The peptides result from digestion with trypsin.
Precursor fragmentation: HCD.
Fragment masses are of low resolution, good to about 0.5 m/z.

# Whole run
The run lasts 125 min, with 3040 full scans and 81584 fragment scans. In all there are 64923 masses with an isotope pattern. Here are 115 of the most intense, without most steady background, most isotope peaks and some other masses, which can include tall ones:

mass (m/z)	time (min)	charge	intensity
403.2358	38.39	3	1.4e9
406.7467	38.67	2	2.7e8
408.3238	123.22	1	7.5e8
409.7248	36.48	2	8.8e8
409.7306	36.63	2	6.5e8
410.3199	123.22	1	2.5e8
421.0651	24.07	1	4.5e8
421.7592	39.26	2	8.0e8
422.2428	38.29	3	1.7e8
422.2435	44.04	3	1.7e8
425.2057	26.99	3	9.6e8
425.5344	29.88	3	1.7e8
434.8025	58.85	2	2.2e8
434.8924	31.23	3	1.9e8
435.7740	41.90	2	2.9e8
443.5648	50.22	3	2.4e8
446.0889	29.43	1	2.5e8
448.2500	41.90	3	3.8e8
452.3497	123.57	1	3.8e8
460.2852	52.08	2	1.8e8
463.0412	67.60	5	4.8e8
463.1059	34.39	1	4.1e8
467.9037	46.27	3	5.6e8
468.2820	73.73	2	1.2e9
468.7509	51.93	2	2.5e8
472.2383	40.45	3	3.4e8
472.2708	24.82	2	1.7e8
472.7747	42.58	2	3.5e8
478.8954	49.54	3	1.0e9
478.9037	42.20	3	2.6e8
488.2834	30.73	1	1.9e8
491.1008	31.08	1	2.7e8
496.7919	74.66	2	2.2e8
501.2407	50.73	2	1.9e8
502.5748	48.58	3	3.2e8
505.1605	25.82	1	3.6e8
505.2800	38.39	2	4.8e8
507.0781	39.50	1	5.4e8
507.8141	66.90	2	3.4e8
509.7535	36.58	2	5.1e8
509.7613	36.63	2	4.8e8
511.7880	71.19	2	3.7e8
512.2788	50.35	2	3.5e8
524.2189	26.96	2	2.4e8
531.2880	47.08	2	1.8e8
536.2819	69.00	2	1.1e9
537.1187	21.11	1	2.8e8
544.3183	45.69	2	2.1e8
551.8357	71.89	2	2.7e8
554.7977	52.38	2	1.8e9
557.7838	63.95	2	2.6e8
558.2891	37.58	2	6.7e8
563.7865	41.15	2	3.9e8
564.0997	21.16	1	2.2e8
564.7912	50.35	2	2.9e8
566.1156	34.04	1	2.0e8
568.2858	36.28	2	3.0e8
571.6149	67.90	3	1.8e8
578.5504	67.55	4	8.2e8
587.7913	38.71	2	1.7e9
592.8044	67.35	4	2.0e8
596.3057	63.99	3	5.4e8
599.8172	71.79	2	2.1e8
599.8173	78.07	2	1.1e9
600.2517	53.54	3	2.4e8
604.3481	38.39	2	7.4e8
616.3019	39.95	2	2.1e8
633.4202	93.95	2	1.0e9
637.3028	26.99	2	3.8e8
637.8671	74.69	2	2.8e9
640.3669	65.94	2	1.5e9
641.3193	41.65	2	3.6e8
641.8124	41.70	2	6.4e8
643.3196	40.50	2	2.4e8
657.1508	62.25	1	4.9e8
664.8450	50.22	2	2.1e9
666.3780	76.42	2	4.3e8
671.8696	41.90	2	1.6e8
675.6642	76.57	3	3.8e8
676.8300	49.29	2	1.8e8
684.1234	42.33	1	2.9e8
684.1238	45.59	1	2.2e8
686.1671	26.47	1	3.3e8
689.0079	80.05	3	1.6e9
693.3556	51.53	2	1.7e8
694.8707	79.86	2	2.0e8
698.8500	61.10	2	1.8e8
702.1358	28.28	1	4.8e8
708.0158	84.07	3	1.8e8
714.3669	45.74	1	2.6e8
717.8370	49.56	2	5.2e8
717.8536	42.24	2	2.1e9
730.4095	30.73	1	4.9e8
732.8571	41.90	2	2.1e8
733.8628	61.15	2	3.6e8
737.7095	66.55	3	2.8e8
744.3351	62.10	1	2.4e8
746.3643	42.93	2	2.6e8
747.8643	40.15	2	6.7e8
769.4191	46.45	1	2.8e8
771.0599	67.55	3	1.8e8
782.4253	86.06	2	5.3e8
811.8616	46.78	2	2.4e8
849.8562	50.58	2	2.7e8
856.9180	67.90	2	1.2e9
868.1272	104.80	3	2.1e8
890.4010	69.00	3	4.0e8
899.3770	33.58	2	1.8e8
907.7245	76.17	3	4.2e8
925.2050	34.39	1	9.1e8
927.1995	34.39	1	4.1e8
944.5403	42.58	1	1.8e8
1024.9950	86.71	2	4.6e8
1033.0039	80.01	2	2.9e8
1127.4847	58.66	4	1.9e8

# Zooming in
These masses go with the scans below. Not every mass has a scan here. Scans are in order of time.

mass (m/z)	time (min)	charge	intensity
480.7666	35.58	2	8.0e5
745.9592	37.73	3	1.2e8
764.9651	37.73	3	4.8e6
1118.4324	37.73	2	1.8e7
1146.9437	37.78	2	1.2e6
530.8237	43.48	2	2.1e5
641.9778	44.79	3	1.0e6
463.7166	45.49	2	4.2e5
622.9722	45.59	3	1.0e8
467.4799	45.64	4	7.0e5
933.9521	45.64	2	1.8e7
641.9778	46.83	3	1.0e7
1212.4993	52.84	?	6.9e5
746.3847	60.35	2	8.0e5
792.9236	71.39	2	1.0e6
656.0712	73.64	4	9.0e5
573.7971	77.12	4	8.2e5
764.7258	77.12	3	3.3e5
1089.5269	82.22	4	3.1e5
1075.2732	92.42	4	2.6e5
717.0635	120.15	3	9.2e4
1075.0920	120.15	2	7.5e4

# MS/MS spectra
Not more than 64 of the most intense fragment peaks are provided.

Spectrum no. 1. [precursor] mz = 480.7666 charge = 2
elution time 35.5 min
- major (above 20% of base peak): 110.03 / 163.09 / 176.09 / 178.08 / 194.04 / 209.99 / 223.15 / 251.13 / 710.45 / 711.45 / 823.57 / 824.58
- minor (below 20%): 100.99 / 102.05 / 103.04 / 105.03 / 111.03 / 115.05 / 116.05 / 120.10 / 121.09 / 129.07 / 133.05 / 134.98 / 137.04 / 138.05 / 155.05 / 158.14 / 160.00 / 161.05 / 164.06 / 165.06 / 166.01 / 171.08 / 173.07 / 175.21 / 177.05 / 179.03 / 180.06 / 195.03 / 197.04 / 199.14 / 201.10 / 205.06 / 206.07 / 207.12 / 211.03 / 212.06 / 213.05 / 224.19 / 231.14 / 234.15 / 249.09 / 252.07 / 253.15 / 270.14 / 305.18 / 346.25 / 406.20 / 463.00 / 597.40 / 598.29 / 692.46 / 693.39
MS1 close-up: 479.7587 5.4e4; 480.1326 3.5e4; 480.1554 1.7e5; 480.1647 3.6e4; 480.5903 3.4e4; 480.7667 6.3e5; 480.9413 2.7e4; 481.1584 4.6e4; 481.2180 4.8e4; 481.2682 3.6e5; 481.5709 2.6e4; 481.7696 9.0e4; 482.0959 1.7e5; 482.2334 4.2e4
What each peak is:
- y1+ +R, 175.21
- y5+, 597.40
- y6+ +L, 710.45
- y7+ +L, 823.57
- b2+ +HL, 251.13
- y1-NH3+, 158.14
- y2-NH3+, 305.18
- y3-NH3+, 406.20
- y6-H2O+, 692.46
- y6-NH3+, 693.39
- b3-H2O+, 346.25
- a2+, 223.15
- immonium F, 120.10
- y5+ isotope, 598.29
- y6+ isotope, 711.45
- y7+ isotope, 824.58
Top hit: HLLSSTFR
How sure: very strong, 99%

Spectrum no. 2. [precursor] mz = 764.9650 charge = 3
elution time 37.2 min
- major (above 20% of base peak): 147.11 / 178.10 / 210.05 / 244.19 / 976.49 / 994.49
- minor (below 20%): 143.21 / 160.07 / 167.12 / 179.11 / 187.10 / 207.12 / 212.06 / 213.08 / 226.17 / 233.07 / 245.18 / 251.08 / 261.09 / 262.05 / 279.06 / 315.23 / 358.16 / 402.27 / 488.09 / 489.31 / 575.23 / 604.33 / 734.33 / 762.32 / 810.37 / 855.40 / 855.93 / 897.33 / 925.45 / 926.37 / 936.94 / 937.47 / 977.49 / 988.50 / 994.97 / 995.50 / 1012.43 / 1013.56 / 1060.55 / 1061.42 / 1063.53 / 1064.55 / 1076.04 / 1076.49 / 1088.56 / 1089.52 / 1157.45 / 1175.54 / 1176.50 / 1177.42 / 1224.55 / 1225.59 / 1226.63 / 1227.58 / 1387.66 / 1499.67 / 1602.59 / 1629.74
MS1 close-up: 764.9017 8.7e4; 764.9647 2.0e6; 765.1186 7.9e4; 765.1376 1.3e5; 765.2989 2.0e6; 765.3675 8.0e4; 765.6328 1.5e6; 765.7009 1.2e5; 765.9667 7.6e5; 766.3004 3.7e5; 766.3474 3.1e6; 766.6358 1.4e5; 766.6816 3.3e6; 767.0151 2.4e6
What each peak is:
- y1+ +K, 147.11
- y2+ +P, 244.19
- y3+ +A, 315.23
- y4+ +S, 402.27
- y5+ +S, 489.31
- y6+ +D, 604.33
- y9+ +PDC[+57.0215], 976.49
- y10+ +S, 1063.53
- y11+ +Y, 1226.63
- y15++, 936.94
- y16++ +D, 994.49
- y17++ +Y, 1076.04
- b2+ +AA, 143.21
- y2-H2O+, 226.17
- y9+ isotope, 977.49
- y10+ isotope, 1064.55
- y11+ isotope, 1227.58
Top hit: AAYDYC[+57.0215]EH[+57.0215]YSPDC[+57.0215]DSSAPK
How sure: weak, 55%
Other candidates: AAYDYC[+57.0215]E[+57.0215]HYSPDC[+57.0215]DSSAPK (very weak, 15%)
The site of the modification is ambiguous.

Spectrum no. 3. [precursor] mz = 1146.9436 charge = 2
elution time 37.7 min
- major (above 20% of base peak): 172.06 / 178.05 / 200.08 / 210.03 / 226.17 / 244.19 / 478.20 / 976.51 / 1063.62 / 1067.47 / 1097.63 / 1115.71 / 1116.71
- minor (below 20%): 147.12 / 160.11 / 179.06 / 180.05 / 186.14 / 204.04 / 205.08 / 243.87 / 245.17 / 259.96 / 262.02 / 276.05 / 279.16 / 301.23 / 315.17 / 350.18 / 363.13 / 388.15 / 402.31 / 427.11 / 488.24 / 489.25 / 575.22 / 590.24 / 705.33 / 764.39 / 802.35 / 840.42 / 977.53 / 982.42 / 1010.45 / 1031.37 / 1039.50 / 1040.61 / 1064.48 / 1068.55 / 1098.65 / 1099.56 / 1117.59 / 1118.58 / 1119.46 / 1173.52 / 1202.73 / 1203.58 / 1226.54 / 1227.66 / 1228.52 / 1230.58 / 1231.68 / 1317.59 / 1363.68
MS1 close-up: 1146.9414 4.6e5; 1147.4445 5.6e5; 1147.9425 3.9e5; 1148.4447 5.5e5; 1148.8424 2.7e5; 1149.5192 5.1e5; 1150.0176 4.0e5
What each peak is:
- y1+ +K, 147.12
- y2+ +P, 244.19
- y3+ +A, 315.17
- y4+ +S, 402.31
- y5+ +S, 489.25
- y7+ +C[+57.0215]D, 764.39
- y9+ +PD, 976.51
- y10+ +S, 1063.62
- y11+ +Y, 1226.54
- y12+ +H, 1363.68
- b2+ +[+57.0215]-AA, 200.08
- b3+ +Y, 363.13
- b4+ +D, 478.20
- b8+, 1067.47
- b9+ +Y, 1230.58
- b10+ +S, 1317.59
- y2-H2O+, 226.17
- a2+, 172.06
- a8+, 1039.50
- y9+ isotope, 977.53
- y10+ isotope, 1064.48
- b8+ isotope, 1068.55
- y11+ isotope, 1227.66
- b9+ isotope, 1231.68
Top hit: [+57.0215]-AAYDYC[+57.0215]EHYSPDC[+57.0215]DSSAPK
How sure: moderate, 70%

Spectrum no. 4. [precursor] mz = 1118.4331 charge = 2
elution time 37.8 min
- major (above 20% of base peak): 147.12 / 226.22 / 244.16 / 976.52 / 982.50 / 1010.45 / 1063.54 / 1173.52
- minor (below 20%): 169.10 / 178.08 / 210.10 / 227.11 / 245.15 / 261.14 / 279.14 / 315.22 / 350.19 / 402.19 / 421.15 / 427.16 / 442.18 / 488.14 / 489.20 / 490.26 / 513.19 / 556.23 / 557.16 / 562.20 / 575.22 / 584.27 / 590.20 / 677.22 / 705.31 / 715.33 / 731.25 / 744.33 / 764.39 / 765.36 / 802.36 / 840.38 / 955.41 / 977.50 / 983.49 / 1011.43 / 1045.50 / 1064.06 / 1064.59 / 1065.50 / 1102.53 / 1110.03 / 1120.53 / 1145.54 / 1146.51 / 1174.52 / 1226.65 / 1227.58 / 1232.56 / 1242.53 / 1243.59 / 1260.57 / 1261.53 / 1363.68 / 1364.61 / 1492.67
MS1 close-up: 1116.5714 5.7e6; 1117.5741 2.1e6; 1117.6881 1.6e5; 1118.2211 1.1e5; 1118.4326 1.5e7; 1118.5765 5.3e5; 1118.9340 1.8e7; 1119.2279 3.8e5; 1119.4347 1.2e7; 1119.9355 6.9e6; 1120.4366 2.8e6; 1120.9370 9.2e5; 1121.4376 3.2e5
What each peak is:
- y1+ +K, 147.12
- y2+ +P, 244.16
- y3+ +A, 315.22
- y4+ +S, 402.19
- y7+ +C[+57.0215]DS, 764.39
- y9+ +PD, 976.52
- y10+ +S, 1063.54
- y11+ +Y, 1226.65
- y12+ +H, 1363.68
- y13+ +E, 1492.67
- b4+, 421.15
- b5+ +Y, 584.27
- b6+ +C[+57.0215], 744.33
- b8+ +EH, 1010.45
- b9+ +Y, 1173.52
- b10+ +S, 1260.57
- y2-H2O+, 226.22
- y10-H2O+, 1045.50
- b10-H2O+, 1242.53
- a5+, 556.23
- a8+, 982.50
- a9+, 1145.54
- a10+, 1232.56
- y5+ or y9++, 489.20
- y7+ isotope, 765.36
- y9+ isotope, 977.50
- b8+ isotope, 1011.43
- b9+ isotope, 1174.52
- y11+ isotope, 1227.58
- b10+ isotope, 1261.53
- y12+ isotope, 1364.61
Top hit: AAYDYC[+57.0215]EHYSPDC[+57.0215]DSSAPK
How sure: very strong, 99%

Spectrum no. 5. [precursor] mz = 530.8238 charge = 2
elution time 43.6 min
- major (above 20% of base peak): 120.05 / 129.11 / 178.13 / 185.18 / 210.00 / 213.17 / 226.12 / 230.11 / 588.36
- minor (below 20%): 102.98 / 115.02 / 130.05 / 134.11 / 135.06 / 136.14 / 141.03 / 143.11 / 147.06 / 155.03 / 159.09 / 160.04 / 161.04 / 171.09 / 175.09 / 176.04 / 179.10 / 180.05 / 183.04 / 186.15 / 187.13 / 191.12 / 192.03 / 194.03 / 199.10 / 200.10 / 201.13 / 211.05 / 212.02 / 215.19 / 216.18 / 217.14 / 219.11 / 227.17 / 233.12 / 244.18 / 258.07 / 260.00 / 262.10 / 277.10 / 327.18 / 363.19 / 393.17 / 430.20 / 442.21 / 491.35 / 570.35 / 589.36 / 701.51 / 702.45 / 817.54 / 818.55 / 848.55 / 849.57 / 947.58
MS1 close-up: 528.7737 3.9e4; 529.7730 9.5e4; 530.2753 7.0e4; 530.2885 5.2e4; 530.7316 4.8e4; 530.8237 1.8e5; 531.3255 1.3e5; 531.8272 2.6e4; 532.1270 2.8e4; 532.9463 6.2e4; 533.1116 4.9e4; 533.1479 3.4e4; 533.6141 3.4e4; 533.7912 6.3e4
What each peak is:
- y1+ +K, 147.06
- y2+ +D, 262.10
- y3+ +T, 363.19
- y4+ +K, 491.35
- y5+ +P, 588.36
- y6+ +L, 701.51
- y7+ +F, 848.55
- y8+ +V, 947.58
- b2+ +IV, 213.17
- y1-H2O+, 129.11
- y2-H2O+, 244.18
- a2+, 185.18
- immonium F, 120.05
- y5+ isotope, 589.36
- y7+ isotope, 849.57
Top hit: IVFLPKTDK
How sure: very strong, 99%

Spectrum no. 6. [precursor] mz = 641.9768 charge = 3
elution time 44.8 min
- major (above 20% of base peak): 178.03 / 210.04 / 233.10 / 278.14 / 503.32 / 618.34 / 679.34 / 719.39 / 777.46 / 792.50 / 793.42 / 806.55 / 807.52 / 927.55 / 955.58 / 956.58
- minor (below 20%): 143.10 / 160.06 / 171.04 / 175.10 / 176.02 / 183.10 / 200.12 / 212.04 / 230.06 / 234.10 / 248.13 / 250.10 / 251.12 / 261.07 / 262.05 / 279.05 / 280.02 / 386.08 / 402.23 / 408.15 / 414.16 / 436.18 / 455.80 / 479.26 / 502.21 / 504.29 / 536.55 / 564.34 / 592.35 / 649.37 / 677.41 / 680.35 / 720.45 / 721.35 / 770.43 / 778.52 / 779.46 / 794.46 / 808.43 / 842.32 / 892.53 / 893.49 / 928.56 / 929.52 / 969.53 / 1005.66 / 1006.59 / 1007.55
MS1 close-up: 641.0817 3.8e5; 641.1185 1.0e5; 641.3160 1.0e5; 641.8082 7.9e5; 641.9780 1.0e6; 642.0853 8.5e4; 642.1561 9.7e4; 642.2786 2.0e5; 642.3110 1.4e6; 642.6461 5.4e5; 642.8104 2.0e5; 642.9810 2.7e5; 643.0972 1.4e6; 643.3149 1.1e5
What each peak is:
- y1+ +R, 175.10
- y3+ +QV, 402.23
- y4+ +T, 503.32
- y5+ +D, 618.34
- y6+ +T, 719.39
- y7+ +S, 806.55
- y8+ +Y, 969.53
- b2+ +LG, 171.04
- b4+ +AH[+57.0215], 436.18
- b5+ +Q, 564.34
- b6+ +L, 677.41
- b7+ +D, 792.50
- b8+ +Y, 955.58
- a2+, 143.10
- a6+, 649.37
- y4+ isotope, 504.29
- y6+ isotope, 720.45
- b7+ isotope, 793.42
- y7+ isotope, 807.52
- b8+ isotope, 956.58
Top hit: LGAH[+57.0215]QLDYYSTDTQVR
How sure: moderate, 65%
Other candidates: [+57.0215]-LGAHQLDYYSTDTQVR (very weak, 25%)
The site of the modification is ambiguous.

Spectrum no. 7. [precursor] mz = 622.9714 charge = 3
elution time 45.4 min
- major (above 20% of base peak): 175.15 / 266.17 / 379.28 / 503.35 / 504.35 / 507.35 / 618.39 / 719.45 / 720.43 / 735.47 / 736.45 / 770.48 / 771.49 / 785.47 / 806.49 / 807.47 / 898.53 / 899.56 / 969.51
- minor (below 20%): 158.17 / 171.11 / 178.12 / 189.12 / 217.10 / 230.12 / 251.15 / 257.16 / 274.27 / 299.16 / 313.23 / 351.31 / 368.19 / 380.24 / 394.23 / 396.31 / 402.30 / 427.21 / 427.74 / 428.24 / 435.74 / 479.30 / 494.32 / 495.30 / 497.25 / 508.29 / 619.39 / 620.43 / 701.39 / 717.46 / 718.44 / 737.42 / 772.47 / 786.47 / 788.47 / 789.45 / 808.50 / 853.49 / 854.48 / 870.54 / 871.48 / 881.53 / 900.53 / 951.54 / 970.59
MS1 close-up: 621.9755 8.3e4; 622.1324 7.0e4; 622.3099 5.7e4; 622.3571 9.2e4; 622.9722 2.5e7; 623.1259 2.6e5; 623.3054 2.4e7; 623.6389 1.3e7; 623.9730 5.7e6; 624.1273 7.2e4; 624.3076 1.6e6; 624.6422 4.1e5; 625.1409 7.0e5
What each peak is:
- y1+ +R, 175.15
- y2+ +V, 274.27
- y3+ +Q, 402.30
- y4+ +T, 503.35
- y5+ +D, 618.39
- y6+ +T, 719.45
- y7+ +S, 806.49
- y8+ +Y, 969.51
- b2+ +LG, 171.11
- b4+ +AH, 379.28
- b5+ +Q, 507.35
- b7+ +LD, 735.47
- b7++, 368.19
- b8+ +Y, 898.53
- y1-NH3+, 158.17
- y6-H2O+, 701.39
- y8-H2O+, 951.54
- b7-H2O+, 717.46
- a4+, 351.31
- a5+, 479.30
- y7-H2O+ or b14-H2O++, 788.47
- b4+ isotope, 380.24
- y4+ isotope, 504.35
- b5+ isotope, 508.29
- y5+ isotope, 619.39
- y6+ isotope, 720.43
- b7+ isotope, 736.45
- y7+ isotope, 807.47
- b8+ isotope, 899.56
- y8+ isotope, 970.59
Top hit: LGAHQLDYYSTDTQVR
How sure: very strong, 99%

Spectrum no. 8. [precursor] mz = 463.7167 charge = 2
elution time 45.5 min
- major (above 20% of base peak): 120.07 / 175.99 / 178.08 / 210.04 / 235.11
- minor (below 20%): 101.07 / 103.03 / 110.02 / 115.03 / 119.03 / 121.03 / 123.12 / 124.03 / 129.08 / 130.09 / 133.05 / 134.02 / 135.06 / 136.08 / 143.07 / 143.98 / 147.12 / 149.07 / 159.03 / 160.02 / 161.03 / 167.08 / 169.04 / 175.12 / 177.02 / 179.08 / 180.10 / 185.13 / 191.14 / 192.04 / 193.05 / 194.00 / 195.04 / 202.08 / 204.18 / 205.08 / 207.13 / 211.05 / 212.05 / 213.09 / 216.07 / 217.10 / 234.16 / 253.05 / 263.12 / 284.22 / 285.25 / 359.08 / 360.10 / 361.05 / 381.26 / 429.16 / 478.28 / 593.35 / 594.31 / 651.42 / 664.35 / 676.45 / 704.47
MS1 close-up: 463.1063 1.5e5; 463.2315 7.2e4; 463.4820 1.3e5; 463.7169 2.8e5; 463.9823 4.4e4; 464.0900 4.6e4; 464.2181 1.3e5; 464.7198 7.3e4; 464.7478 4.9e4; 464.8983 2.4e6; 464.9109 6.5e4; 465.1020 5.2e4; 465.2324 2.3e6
What each peak is:
- y1+ +K, 147.12
- y2+ +S, 234.16
- y3+ +F, 381.26
- y5+ +PD, 593.35
- y6+ +A, 664.35
- b2+ +FD, 263.12
- y1-H2O+, 129.08
- y2-NH3+, 217.10
- y4-H2O+, 478.28
- a2+, 235.11
Top hit: FDAPDFSK
How sure: very strong, 98%

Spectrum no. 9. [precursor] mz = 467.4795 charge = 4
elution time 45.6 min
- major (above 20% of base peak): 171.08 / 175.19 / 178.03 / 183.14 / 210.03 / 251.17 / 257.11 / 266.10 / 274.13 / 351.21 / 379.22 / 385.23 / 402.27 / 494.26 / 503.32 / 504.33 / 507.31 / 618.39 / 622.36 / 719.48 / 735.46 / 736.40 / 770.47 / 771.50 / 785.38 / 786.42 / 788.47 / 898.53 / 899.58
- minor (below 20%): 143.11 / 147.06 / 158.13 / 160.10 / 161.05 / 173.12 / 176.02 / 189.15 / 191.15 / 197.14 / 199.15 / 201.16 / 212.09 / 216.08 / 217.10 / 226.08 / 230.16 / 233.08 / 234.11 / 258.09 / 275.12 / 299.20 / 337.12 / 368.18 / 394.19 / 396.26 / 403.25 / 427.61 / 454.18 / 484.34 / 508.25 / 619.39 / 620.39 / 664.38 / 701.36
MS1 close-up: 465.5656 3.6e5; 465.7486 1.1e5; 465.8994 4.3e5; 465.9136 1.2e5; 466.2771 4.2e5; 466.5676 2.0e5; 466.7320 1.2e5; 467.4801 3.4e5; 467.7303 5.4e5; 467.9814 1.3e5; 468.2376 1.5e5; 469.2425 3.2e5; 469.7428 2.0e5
The same neutral mass as scan 7, at another charge and at about the same time. Shared peaks include that scan's b7++, b8+, y1+, y2+, y3+, y4+, y5+ and y6+.
What each peak is:
- y1+ +R, 175.19
- y2+ +V, 274.13
- y3+ +Q, 402.27
- y4+ +T, 503.32
- y5+ +D, 618.39
- y6+ +T, 719.48
- b2+ +LG, 171.08
- b4+ +AH, 379.22
- b5+ +Q, 507.31
- b7+ +LD, 735.46
- b7++, 368.18
- b8+ +Y, 898.53
- y1-NH3+, 158.13
- y3-NH3+, 385.23
- y6-H2O+, 701.36
- a2+, 143.11
- y7-H2O+ or b14-H2O++, 788.47
- y3+ isotope, 403.25
- y4+ isotope, 504.33
- y5+ isotope, 619.39
- b7+ isotope, 736.40
- b8+ isotope, 899.58
Top hit: LGAHQLDYYSTDTQVR
How sure: very strong, 99%

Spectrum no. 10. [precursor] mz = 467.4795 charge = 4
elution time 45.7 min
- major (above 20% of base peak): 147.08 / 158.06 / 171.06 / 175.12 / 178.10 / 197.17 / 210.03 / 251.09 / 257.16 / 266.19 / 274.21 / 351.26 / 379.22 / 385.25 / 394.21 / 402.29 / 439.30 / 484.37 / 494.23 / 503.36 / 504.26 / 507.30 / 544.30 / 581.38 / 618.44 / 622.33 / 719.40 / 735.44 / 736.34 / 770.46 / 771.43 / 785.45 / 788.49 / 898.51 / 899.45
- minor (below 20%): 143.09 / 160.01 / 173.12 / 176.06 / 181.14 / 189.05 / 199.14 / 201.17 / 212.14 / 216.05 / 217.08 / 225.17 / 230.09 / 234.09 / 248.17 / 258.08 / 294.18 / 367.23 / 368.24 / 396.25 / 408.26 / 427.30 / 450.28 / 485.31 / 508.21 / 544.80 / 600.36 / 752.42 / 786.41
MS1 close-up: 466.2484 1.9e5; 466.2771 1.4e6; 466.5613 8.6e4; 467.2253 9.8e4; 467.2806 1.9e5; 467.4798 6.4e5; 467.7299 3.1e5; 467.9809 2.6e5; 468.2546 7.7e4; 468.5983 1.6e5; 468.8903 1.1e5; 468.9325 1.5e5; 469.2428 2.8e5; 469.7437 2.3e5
Same precursor as scan 9 and at about the same time. Shared peaks include that scan's b7++, b8+, y1+, y2+, y3+, y4+, y5+ and y6+.
What each peak is:
- y1+ +R, 175.12
- y2+ +V, 274.21
- y3+ +Q, 402.29
- y4+ +T, 503.36
- y5+ +D, 618.44
- y6+ +T, 719.40
- b2+ +LG, 171.06
- b4+ +AH, 379.22
- b5+ +Q, 507.30
- b7+ +LD, 735.44
- b7++, 368.24
- b8+ +Y, 898.51
- y2-NH3+, 257.16
- y3-NH3+, 385.25
- y5-H2O+, 600.36
- a2+, 143.09
- y4+ isotope, 504.26
- b5+ isotope, 508.21
- b7+ isotope, 736.34
Top hit: LGAHQLDYYSTDTQVR
How sure: very strong, 99%

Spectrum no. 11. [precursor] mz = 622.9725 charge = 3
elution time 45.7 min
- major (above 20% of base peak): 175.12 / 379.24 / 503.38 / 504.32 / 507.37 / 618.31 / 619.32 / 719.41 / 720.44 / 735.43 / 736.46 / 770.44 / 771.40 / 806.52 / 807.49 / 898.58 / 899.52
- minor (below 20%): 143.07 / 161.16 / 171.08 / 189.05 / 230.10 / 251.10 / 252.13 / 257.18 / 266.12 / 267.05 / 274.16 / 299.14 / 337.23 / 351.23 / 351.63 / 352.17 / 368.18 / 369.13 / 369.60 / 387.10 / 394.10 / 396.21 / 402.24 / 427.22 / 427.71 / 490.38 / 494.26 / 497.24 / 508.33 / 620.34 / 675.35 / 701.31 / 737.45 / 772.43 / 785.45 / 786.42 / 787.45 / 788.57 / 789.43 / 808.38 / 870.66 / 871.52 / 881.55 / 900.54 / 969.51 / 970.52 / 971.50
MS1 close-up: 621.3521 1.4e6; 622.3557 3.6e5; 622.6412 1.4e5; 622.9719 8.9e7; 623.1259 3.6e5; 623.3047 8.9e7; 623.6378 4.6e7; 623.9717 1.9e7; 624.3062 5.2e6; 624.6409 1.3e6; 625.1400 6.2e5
The same precursor as scan 7 and at about the same time. Shared peaks include scan 7's y1+, y2+, y3+, y4+, y5+, y6+, y7+ and y8+.
What each peak is:
- y1+ +R, 175.12
- y2+ +V, 274.16
- y3+ +Q, 402.24
- y4+ +T, 503.38
- y5+ +D, 618.31
- y6+ +T, 719.41
- y7+ +S, 806.52
- y8+ +Y, 969.51
- b2+ +LG, 171.08
- b4+ +AH, 379.24
- b5+ +Q, 507.37
- b7+ +LD, 735.43
- b7++, 368.18
- b8+ +Y, 898.58
- y2-NH3+, 257.18
- y6-H2O+, 701.31
- b5-NH3+, 490.38
- b8-NH3+, 881.55
- a2+, 143.07
- y4+ isotope, 504.32
- b5+ isotope, 508.33
- y7+ isotope, 807.49
- b8+ isotope, 899.52
Top hit: LGAHQLDYYSTDTQVR
How sure: very strong, 99%

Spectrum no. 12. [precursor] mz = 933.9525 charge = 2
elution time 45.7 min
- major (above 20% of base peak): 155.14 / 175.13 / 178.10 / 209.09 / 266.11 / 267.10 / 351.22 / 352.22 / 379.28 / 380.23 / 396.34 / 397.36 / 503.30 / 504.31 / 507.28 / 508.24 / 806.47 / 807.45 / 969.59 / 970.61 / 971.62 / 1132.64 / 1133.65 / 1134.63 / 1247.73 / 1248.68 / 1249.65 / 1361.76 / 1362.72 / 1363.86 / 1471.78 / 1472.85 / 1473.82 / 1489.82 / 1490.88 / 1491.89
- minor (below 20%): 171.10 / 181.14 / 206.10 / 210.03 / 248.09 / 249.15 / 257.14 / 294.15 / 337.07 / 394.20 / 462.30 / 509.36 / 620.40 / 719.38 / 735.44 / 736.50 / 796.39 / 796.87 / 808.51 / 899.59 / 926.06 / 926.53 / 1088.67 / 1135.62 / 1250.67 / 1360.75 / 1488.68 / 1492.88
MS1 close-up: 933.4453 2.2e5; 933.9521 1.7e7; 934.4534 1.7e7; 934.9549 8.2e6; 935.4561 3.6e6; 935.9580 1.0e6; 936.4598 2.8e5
The same neutral mass as scan 9, at another charge and at about the same time. The peaks in common include scan 9's b2+, b4+, b5+, b7+, y1+, y4+ and y6+.
What each peak is:
- y1+ +R, 175.13
- y4+ +TQV, 503.30
- y6+ +TD, 719.38
- y7+ +S, 806.47
- y8+ +Y, 969.59
- y9+ +Y, 1132.64
- y10+ +D, 1247.73
- y11+ +L, 1360.75
- y12+ +Q, 1488.68
- b2+ +LG, 171.10
- b4+ +AH, 379.28
- b5+ +Q, 507.28
- b6+ +L, 620.40
- b7+ +D, 735.44
- y2-NH3+, 257.14
- y12-NH3+, 1471.78
Top hit: LGAHQLDYYSTDTQVR
How sure: very strong, 99%

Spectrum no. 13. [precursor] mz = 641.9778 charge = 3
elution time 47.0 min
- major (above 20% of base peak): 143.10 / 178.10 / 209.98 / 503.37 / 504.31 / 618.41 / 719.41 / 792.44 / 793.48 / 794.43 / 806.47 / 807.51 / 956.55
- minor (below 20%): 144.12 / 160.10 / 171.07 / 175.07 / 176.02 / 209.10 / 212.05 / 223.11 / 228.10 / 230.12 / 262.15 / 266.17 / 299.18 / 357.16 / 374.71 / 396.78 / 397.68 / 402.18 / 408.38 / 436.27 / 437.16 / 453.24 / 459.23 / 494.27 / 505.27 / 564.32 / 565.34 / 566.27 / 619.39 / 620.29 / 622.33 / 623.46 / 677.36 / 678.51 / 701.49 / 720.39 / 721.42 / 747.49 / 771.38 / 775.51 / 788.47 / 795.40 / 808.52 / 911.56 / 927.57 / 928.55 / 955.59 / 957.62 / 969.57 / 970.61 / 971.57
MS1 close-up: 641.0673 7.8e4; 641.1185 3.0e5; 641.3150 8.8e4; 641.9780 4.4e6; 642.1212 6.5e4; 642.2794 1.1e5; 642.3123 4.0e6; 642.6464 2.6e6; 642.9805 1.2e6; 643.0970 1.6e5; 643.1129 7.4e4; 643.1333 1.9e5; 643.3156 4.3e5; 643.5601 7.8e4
Relative to scan 11, the neutral mass is about 57.02 Da heavier. Shared peaks include scan 11's y1+, y3+, y4+, y5+, y6+, y7+ and y8+. Moved by the same mass, divided by the ion's charge: that scan's b2+ to 228.10, b4+ to 436.27, b5+ to 564.32, b7+ to 792.44, b7++ to 396.78.
What each peak is:
- y1+ +R, 175.07
- y3+ +QV, 402.18
- y4+ +T, 503.37
- y5+ +D, 618.41
- y6+ +T, 719.41
- y7+ +S, 806.47
- y8+ +Y, 969.57
- b1+ +[+57.0215]-L, 171.07
- b2+ +G, 228.10
- b3+ +A, 299.18
- b4+ +H, 436.27
- b5+ +Q, 564.32
- b6+ +L, 677.36
- b7+ +D, 792.44
- b7++, 396.78
- b8+ +Y, 955.59
- y6-H2O+, 701.49
- y7-H2O+, 788.47
- a1+, 143.10
Top hit: [+57.0215]-LGAHQLDYYSTDTQVR
How sure: moderate, 80%
Other candidates: LGAH[+57.0215]QLDYYSTDTQVR (very weak, 5%)
The site of the modification is ambiguous.

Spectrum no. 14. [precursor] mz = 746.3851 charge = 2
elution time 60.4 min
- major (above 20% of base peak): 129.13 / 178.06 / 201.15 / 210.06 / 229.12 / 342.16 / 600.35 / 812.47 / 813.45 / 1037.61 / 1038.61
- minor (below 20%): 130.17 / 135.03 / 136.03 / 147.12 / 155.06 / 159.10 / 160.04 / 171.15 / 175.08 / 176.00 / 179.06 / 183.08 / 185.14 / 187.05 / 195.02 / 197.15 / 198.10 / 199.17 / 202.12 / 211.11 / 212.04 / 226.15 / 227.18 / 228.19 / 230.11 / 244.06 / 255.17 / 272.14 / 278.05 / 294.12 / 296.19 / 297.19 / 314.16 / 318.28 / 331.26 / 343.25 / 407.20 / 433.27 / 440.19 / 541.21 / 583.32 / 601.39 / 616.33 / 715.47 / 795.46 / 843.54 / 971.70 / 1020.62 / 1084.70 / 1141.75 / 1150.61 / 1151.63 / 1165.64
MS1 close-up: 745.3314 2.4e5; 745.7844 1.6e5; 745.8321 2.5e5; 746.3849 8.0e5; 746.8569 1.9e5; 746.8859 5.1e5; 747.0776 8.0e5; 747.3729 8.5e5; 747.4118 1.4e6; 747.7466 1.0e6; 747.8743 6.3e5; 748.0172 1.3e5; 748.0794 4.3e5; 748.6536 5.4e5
What each peak is:
- y1+ +R, 175.08
- y2+ +P, 272.14
- y4+ +PA, 440.19
- y5+ +C[+57.0215], 600.35
- y6+ +D, 715.47
- y7+ +P, 812.47
- y9+ +PQ, 1037.61
- y10+ +L, 1150.61
- b2+ +DL, 229.12
- b3+ +L, 342.16
- y2-NH3+, 255.17
- y5-NH3+, 583.32
- y7-NH3+, 795.46
- y9-NH3+, 1020.62
- a2+, 201.15
- a3+, 314.16
- y5+ isotope, 601.39
- y7+ isotope, 813.45
- y9+ isotope, 1038.61
- y10+ isotope, 1151.63
Top hit: DLLLPQPDC[+57.0215]PAPR
How sure: very strong, 99%

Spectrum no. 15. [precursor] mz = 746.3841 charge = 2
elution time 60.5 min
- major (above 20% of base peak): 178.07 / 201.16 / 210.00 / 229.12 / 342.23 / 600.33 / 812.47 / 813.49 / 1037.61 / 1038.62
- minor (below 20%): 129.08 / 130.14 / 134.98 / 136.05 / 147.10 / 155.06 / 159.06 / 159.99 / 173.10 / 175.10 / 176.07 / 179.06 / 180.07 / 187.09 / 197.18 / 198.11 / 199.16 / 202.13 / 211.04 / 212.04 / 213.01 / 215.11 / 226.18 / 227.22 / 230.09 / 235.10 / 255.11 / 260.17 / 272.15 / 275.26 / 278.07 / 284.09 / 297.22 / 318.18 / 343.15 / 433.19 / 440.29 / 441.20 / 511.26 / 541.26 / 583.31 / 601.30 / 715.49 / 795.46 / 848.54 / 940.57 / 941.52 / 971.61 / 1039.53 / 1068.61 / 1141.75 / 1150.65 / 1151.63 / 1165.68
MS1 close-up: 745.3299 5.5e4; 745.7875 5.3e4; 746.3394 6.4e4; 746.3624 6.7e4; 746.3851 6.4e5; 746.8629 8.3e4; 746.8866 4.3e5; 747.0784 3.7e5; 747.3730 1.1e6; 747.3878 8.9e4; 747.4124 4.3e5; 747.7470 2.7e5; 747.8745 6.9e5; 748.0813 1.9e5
The same precursor as scan 14 and at about the same time. Shared peaks include that scan's y1+, y2+, y4+, y5+, y6+, y7+, y9+ and y10+.
What each peak is:
- y1+ +R, 175.10
- y2+ +P, 272.15
- y4+ +PA, 440.29
- y5+ +C[+57.0215], 600.33
- y6+ +D, 715.49
- y7+ +P, 812.47
- y8+ +Q, 940.57
- y9+ +P, 1037.61
- y10+ +L, 1150.65
- b2+ +DL, 229.12
- b3+ +L, 342.23
- y2-NH3+, 255.11
- y5-NH3+, 583.31
- y7-NH3+, 795.46
- a2+, 201.16
- y4+ isotope, 441.20
- y5+ isotope, 601.30
- y7+ isotope, 813.49
- y8+ isotope, 941.52
- y9+ isotope, 1038.62
- y10+ isotope, 1151.63
Top hit: DLLLPQPDC[+57.0215]PAPR
How sure: very strong, 99%

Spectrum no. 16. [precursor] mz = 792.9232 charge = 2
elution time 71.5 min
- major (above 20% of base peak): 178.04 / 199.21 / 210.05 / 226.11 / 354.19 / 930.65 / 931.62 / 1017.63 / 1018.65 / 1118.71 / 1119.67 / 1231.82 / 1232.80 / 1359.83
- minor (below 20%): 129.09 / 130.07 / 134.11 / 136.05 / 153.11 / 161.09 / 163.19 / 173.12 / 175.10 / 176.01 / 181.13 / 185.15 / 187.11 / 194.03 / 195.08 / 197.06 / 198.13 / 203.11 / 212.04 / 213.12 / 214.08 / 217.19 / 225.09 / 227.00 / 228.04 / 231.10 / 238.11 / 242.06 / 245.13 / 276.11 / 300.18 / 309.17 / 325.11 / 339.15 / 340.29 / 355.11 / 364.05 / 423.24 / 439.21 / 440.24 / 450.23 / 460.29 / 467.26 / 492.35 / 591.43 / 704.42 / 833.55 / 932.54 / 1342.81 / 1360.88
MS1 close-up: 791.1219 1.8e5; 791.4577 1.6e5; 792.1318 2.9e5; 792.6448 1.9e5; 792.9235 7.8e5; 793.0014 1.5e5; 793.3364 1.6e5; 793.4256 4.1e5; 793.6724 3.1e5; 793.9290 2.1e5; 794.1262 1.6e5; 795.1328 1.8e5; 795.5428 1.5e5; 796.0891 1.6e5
What each peak is:
- y1+ +R, 175.10
- y2+ +T, 276.11
- y4+ +AL, 460.29
- y5+ +M, 591.43
- y6+ +L, 704.42
- y7+ +E, 833.55
- y8+ +P, 930.65
- y9+ +S, 1017.63
- y10+ +T, 1118.71
- y11+ +L, 1231.82
- y12+ +Q, 1359.83
- b1+ +[+57.0215]-A, 129.09
- b2+ +P, 226.11
- b3+ +Q, 354.19
- b4+ +L, 467.26
- y12-NH3+, 1342.81
- b4-NH3+, 450.23
- a2+, 198.13
- a4+, 439.21
- b3+ isotope, 355.11
- y8+ isotope, 931.62
- y9+ isotope, 1018.65
- y10+ isotope, 1119.67
- y11+ isotope, 1232.80
- y12+ isotope, 1360.88
Top hit: [+57.0215]-APQLTSPELMALTR
How sure: moderate, 75%

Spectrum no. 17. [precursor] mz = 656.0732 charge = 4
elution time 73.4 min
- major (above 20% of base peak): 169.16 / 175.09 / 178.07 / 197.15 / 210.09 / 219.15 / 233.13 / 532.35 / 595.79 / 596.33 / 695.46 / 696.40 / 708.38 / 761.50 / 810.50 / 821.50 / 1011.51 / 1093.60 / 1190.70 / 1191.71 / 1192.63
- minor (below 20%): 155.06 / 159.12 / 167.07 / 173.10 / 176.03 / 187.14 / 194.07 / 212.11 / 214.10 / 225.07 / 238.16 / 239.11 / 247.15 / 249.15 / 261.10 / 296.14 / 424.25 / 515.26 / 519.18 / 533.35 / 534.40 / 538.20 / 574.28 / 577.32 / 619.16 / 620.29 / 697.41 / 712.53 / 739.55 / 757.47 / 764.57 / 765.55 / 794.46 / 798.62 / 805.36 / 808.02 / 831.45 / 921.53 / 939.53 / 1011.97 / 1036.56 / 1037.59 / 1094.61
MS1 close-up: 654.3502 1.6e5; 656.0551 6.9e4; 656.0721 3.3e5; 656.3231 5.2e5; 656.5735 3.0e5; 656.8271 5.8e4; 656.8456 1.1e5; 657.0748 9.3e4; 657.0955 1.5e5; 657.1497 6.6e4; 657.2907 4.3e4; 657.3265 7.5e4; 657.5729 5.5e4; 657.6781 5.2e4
What each peak is: none made
Top hit: no confident match

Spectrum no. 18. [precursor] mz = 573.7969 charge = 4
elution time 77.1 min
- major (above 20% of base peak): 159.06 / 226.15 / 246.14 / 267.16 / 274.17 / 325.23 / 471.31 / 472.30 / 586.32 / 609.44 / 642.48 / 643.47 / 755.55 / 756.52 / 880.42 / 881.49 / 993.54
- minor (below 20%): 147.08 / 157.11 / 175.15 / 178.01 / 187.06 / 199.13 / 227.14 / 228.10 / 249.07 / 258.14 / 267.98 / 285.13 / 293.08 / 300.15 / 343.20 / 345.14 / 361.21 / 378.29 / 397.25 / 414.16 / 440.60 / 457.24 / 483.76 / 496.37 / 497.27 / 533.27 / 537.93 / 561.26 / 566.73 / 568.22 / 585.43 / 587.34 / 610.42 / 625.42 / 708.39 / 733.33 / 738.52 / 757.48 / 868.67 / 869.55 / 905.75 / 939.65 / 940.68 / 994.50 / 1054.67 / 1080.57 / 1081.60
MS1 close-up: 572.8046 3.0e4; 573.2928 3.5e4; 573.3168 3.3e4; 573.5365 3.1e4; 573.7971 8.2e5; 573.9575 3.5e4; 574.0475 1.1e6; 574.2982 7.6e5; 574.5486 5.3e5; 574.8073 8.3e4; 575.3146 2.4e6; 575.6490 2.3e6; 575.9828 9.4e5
What each peak is:
- y1+ +K, 147.08
- y2+ +V, 246.14
- y4+ +PK, 471.31
- y5+ +N, 585.43
- y6+ +G, 642.48
- y7+ +L, 755.55
- y7++, 378.29
- y8+ +I, 868.67
- y9+ +A, 939.65
- y10+ +D, 1054.67
- b4+, 561.26
- b5+ +F, 708.39
- b7+ +GD, 880.42
- b8+ +L, 993.54
- b9+ +S, 1080.57
- y6-NH3+, 625.42
- y7-NH3+, 738.52
- a2+, 267.16
- a4+, 533.27
- y4+ isotope, 472.30
- y6+ isotope, 643.47
- y7+ isotope, 756.52
- y8+ isotope, 869.55
- b7+ isotope, 881.49
- b8+ isotope, 994.50
- b9+ isotope, 1081.60
Top hit: FFEHFGDLSSADAILGNPKVK
How sure: very strong, 99%

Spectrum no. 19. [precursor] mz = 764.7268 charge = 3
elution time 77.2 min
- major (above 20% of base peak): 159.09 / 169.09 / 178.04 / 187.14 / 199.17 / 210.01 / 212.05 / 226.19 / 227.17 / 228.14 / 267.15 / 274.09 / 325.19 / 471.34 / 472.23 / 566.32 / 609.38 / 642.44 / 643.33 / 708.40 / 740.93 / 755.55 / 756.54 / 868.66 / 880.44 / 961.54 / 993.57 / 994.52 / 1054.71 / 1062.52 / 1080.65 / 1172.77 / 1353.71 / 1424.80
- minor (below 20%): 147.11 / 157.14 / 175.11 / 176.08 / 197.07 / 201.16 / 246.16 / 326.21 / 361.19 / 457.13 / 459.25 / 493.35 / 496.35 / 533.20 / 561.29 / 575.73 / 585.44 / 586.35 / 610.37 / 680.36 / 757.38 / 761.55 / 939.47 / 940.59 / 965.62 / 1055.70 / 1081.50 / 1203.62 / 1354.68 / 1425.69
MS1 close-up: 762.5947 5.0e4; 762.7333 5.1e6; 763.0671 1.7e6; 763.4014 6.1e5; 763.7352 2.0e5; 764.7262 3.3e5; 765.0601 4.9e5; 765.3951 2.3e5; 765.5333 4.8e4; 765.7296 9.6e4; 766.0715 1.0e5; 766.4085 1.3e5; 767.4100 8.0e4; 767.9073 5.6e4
Same neutral mass as scan 18, in a different charge state and at about the same time. The peaks in common include that scan's y1+, y2+, y4+, y5+, y6+, y7+, y8+ and y10+.
What each peak is:
- y1+ +K, 147.11
- y2+ +V, 246.16
- y4+ +PK, 471.34
- y5+ +N, 585.44
- y6+ +G, 642.44
- y7+ +L, 755.55
- y8+ +I, 868.66
- y10+ +DA, 1054.71
- b4+, 561.29
- b5+ +F, 708.40
- b7+ +GD, 880.44
- b8+ +L, 993.57
- b9+ +S, 1080.65
- b12+ +SAD, 1353.71
- b13+ +A, 1424.80
- b9-H2O+, 1062.52
- a2+, 267.15
- a5+, 680.36
- y4+ isotope, 472.23
- y6+ isotope, 643.33
- y7+ isotope, 756.54
- b8+ isotope, 994.52
- y10+ isotope, 1055.70
- b9+ isotope, 1081.50
- b12+ isotope, 1354.68
- b13+ isotope, 1425.69
Top hit: FFEHFGDLSSADAILGNPKVK
How sure: very strong, 99%

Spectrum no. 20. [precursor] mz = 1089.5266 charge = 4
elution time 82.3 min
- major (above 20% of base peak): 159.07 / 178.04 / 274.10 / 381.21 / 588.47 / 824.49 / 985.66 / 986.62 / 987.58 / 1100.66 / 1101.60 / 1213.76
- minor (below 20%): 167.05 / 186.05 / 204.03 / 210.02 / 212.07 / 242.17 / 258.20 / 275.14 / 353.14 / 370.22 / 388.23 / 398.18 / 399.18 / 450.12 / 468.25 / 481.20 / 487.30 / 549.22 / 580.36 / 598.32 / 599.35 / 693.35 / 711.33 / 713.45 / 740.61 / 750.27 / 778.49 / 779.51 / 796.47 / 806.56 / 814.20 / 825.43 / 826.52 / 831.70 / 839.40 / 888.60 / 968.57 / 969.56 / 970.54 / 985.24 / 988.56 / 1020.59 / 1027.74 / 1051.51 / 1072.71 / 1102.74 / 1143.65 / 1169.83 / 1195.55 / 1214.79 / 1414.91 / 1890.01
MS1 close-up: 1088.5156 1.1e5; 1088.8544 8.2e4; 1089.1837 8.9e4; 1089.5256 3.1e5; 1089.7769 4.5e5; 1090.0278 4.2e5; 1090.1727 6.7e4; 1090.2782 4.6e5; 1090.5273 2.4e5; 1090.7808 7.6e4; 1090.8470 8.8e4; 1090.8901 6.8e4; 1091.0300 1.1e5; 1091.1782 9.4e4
What each peak is: none made
Top hit: unidentified

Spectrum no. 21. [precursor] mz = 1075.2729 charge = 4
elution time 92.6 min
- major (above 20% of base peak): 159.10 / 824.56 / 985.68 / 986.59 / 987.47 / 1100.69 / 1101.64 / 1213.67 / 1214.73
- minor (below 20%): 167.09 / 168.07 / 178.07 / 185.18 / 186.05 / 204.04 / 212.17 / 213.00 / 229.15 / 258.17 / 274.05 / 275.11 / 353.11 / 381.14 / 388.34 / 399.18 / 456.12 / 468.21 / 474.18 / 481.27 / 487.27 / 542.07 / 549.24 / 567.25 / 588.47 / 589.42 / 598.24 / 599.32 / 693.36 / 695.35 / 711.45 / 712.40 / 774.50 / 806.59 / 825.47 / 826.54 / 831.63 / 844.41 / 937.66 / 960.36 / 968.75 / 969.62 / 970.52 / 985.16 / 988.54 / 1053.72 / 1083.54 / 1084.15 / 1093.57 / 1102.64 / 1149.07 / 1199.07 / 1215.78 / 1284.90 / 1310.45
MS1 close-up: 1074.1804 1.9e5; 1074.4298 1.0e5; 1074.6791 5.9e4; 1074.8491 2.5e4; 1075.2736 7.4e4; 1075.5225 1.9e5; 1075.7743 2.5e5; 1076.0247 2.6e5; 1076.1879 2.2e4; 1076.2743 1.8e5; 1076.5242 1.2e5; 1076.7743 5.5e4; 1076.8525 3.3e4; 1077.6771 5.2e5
What each peak is:
- y2+ +QK, 275.11
- y3+ +I, 388.34
- y4+ +V, 487.27
- y5+ +T, 588.47
- y6+ +W, 774.50
- y7+ +G, 831.63
- y9+ +PG, 985.68
- y10+ +D, 1100.69
- b4+, 381.14
- b5+ +S, 468.21
- b6+ +V, 567.25
- b8+ +SG, 711.45
- b9+ +I, 824.56
- b19++, 970.52
- y2-NH3+, 258.17
- b6-H2O+, 549.24
- b8-H2O+, 693.36
- b9-H2O+, 806.59
- b10-H2O+, 969.62
- y10-NH3+ or b11-NH3+, 1083.54
- y11+ or b12+, 1213.67
- immonium W, 159.10
- b8+ isotope, 712.40
- b9+ isotope, 825.47
- y9+ isotope, 986.59
- y10+ isotope, 1101.64
Top hit: DAGHSVSGIYLIKPENSNGPMQLWC[+57.0215]ENSLDPGGWTVIQK
How sure: strong, 90%

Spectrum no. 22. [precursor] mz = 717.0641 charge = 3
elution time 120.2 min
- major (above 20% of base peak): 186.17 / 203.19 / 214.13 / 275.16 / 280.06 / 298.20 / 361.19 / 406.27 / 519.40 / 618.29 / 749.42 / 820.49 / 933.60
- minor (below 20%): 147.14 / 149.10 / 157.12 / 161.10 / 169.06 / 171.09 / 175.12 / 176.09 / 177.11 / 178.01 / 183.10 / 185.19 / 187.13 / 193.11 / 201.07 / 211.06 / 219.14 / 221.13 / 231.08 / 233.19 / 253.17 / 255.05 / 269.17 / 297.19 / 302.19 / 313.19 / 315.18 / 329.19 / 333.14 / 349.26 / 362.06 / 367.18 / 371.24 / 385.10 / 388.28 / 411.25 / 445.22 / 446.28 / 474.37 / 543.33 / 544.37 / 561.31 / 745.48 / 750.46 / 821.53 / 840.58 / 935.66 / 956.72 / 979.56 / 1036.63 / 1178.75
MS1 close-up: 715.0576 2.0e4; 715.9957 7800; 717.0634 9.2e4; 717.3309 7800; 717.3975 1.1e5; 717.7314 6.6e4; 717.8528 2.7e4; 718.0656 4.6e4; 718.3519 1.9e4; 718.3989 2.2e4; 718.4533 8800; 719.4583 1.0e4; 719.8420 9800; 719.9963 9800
What each peak is:
- y1+ +K, 147.14
- y3+ +GA, 275.16
- y4+ +M, 406.27
- y5+ +L, 519.40
- y6+ +V, 618.29
- y7+ +M, 749.42
- y8+ +A, 820.49
- y9+ +L, 933.60
- y12+ +SSA, 1178.75
- b2+ +NV, 214.13
- b3+ +F, 361.19
- b4+ +I, 474.37
- b5+ +S, 561.31
- b5-H2O+, 543.33
- a2+, 186.17
- a3+, 333.14
- b3+ isotope, 362.06
- y7+ isotope, 750.46
- y8+ isotope, 821.53
Top hit: NVFISPLSISSALAMVLMGAK
How sure: moderate, 75%
Other candidates: NVFISPLSLSSALAMVLMGAK (very weak, 25%)
Mass alone cannot separate the I and L versions.

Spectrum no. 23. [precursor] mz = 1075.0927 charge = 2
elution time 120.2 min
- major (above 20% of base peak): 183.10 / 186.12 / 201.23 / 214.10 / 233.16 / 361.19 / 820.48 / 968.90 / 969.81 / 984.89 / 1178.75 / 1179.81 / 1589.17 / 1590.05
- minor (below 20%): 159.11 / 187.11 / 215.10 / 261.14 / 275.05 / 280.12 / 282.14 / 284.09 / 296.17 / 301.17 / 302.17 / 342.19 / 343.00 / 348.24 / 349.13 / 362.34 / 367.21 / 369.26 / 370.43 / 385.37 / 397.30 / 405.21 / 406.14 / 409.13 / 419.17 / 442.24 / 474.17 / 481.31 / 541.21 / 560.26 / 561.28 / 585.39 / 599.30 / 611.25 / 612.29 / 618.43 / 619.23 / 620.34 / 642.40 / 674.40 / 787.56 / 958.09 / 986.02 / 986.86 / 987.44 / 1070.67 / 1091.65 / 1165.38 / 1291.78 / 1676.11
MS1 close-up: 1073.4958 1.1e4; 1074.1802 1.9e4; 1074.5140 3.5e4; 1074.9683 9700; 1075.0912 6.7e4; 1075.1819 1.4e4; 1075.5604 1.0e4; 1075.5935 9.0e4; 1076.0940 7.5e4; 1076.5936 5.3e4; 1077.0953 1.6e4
What each peak is:
- y3+ +GAK, 275.05
- y6+ +VLM, 618.43
- y8+ +AM, 820.48
- y11+ +SAL, 1091.65
- y12+ +S, 1178.75
- y13+ +I, 1291.78
- y16+ +PLS, 1589.17
- y17+ +S, 1676.11
- y19++ +FI, 968.90
- b2+ +NV, 214.10
- b3+ +F, 361.19
- b4+ +I, 474.17
- b5+ +S, 561.28
- y2-NH3+, 201.23
- a2+, 186.12
- b3+ isotope, 362.34
- y12+ isotope, 1179.81
- y16+ isotope, 1590.05
Top hit: NVFISPLSISSALAMVLMGAK
How sure: moderate, 75%
Other candidates: NVFISPLSLSSALAMVLMGAK (very weak, 25%)
Mass alone cannot separate the I and L versions.

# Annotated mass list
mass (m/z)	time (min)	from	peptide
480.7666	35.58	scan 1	HLLSSTFR
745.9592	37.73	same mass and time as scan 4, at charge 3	AAYDYC[+57.0215]EHYSPDC[+57.0215]DSSAPK
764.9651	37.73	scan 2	AAYDYC[+57.0215]EH[+57.0215]YSPDC[+57.0215]DSSAPK (uncertain)
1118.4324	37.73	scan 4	AAYDYC[+57.0215]EHYSPDC[+57.0215]DSSAPK
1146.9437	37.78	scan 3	[+57.0215]-AAYDYC[+57.0215]EHYSPDC[+57.0215]DSSAPK (uncertain)
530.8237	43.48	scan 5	IVFLPKTDK
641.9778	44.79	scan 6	LGAH[+57.0215]QLDYYSTDTQVR (site uncertain)
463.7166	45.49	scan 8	FDAPDFSK
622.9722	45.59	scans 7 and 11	LGAHQLDYYSTDTQVR
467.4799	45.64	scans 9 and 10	LGAHQLDYYSTDTQVR
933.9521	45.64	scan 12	LGAHQLDYYSTDTQVR
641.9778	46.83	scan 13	[+57.0215]-LGAHQLDYYSTDTQVR (site uncertain)
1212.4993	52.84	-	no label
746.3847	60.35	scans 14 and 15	DLLLPQPDC[+57.0215]PAPR
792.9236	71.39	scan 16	[+57.0215]-APQLTSPELMALTR (uncertain)
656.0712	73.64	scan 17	no label
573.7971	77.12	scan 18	FFEHFGDLSSADAILGNPKVK
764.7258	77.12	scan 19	FFEHFGDLSSADAILGNPKVK
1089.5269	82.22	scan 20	no label
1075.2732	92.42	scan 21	DAGHSVSGIYLIKPENSNGPMQLWC[+57.0215]ENSLDPGGWTVIQK
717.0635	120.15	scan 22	NVFISPLSISSALAMVLMGAK (I or L uncertain)
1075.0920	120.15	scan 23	NVFISPLSISSALAMVLMGAK (I or L uncertain)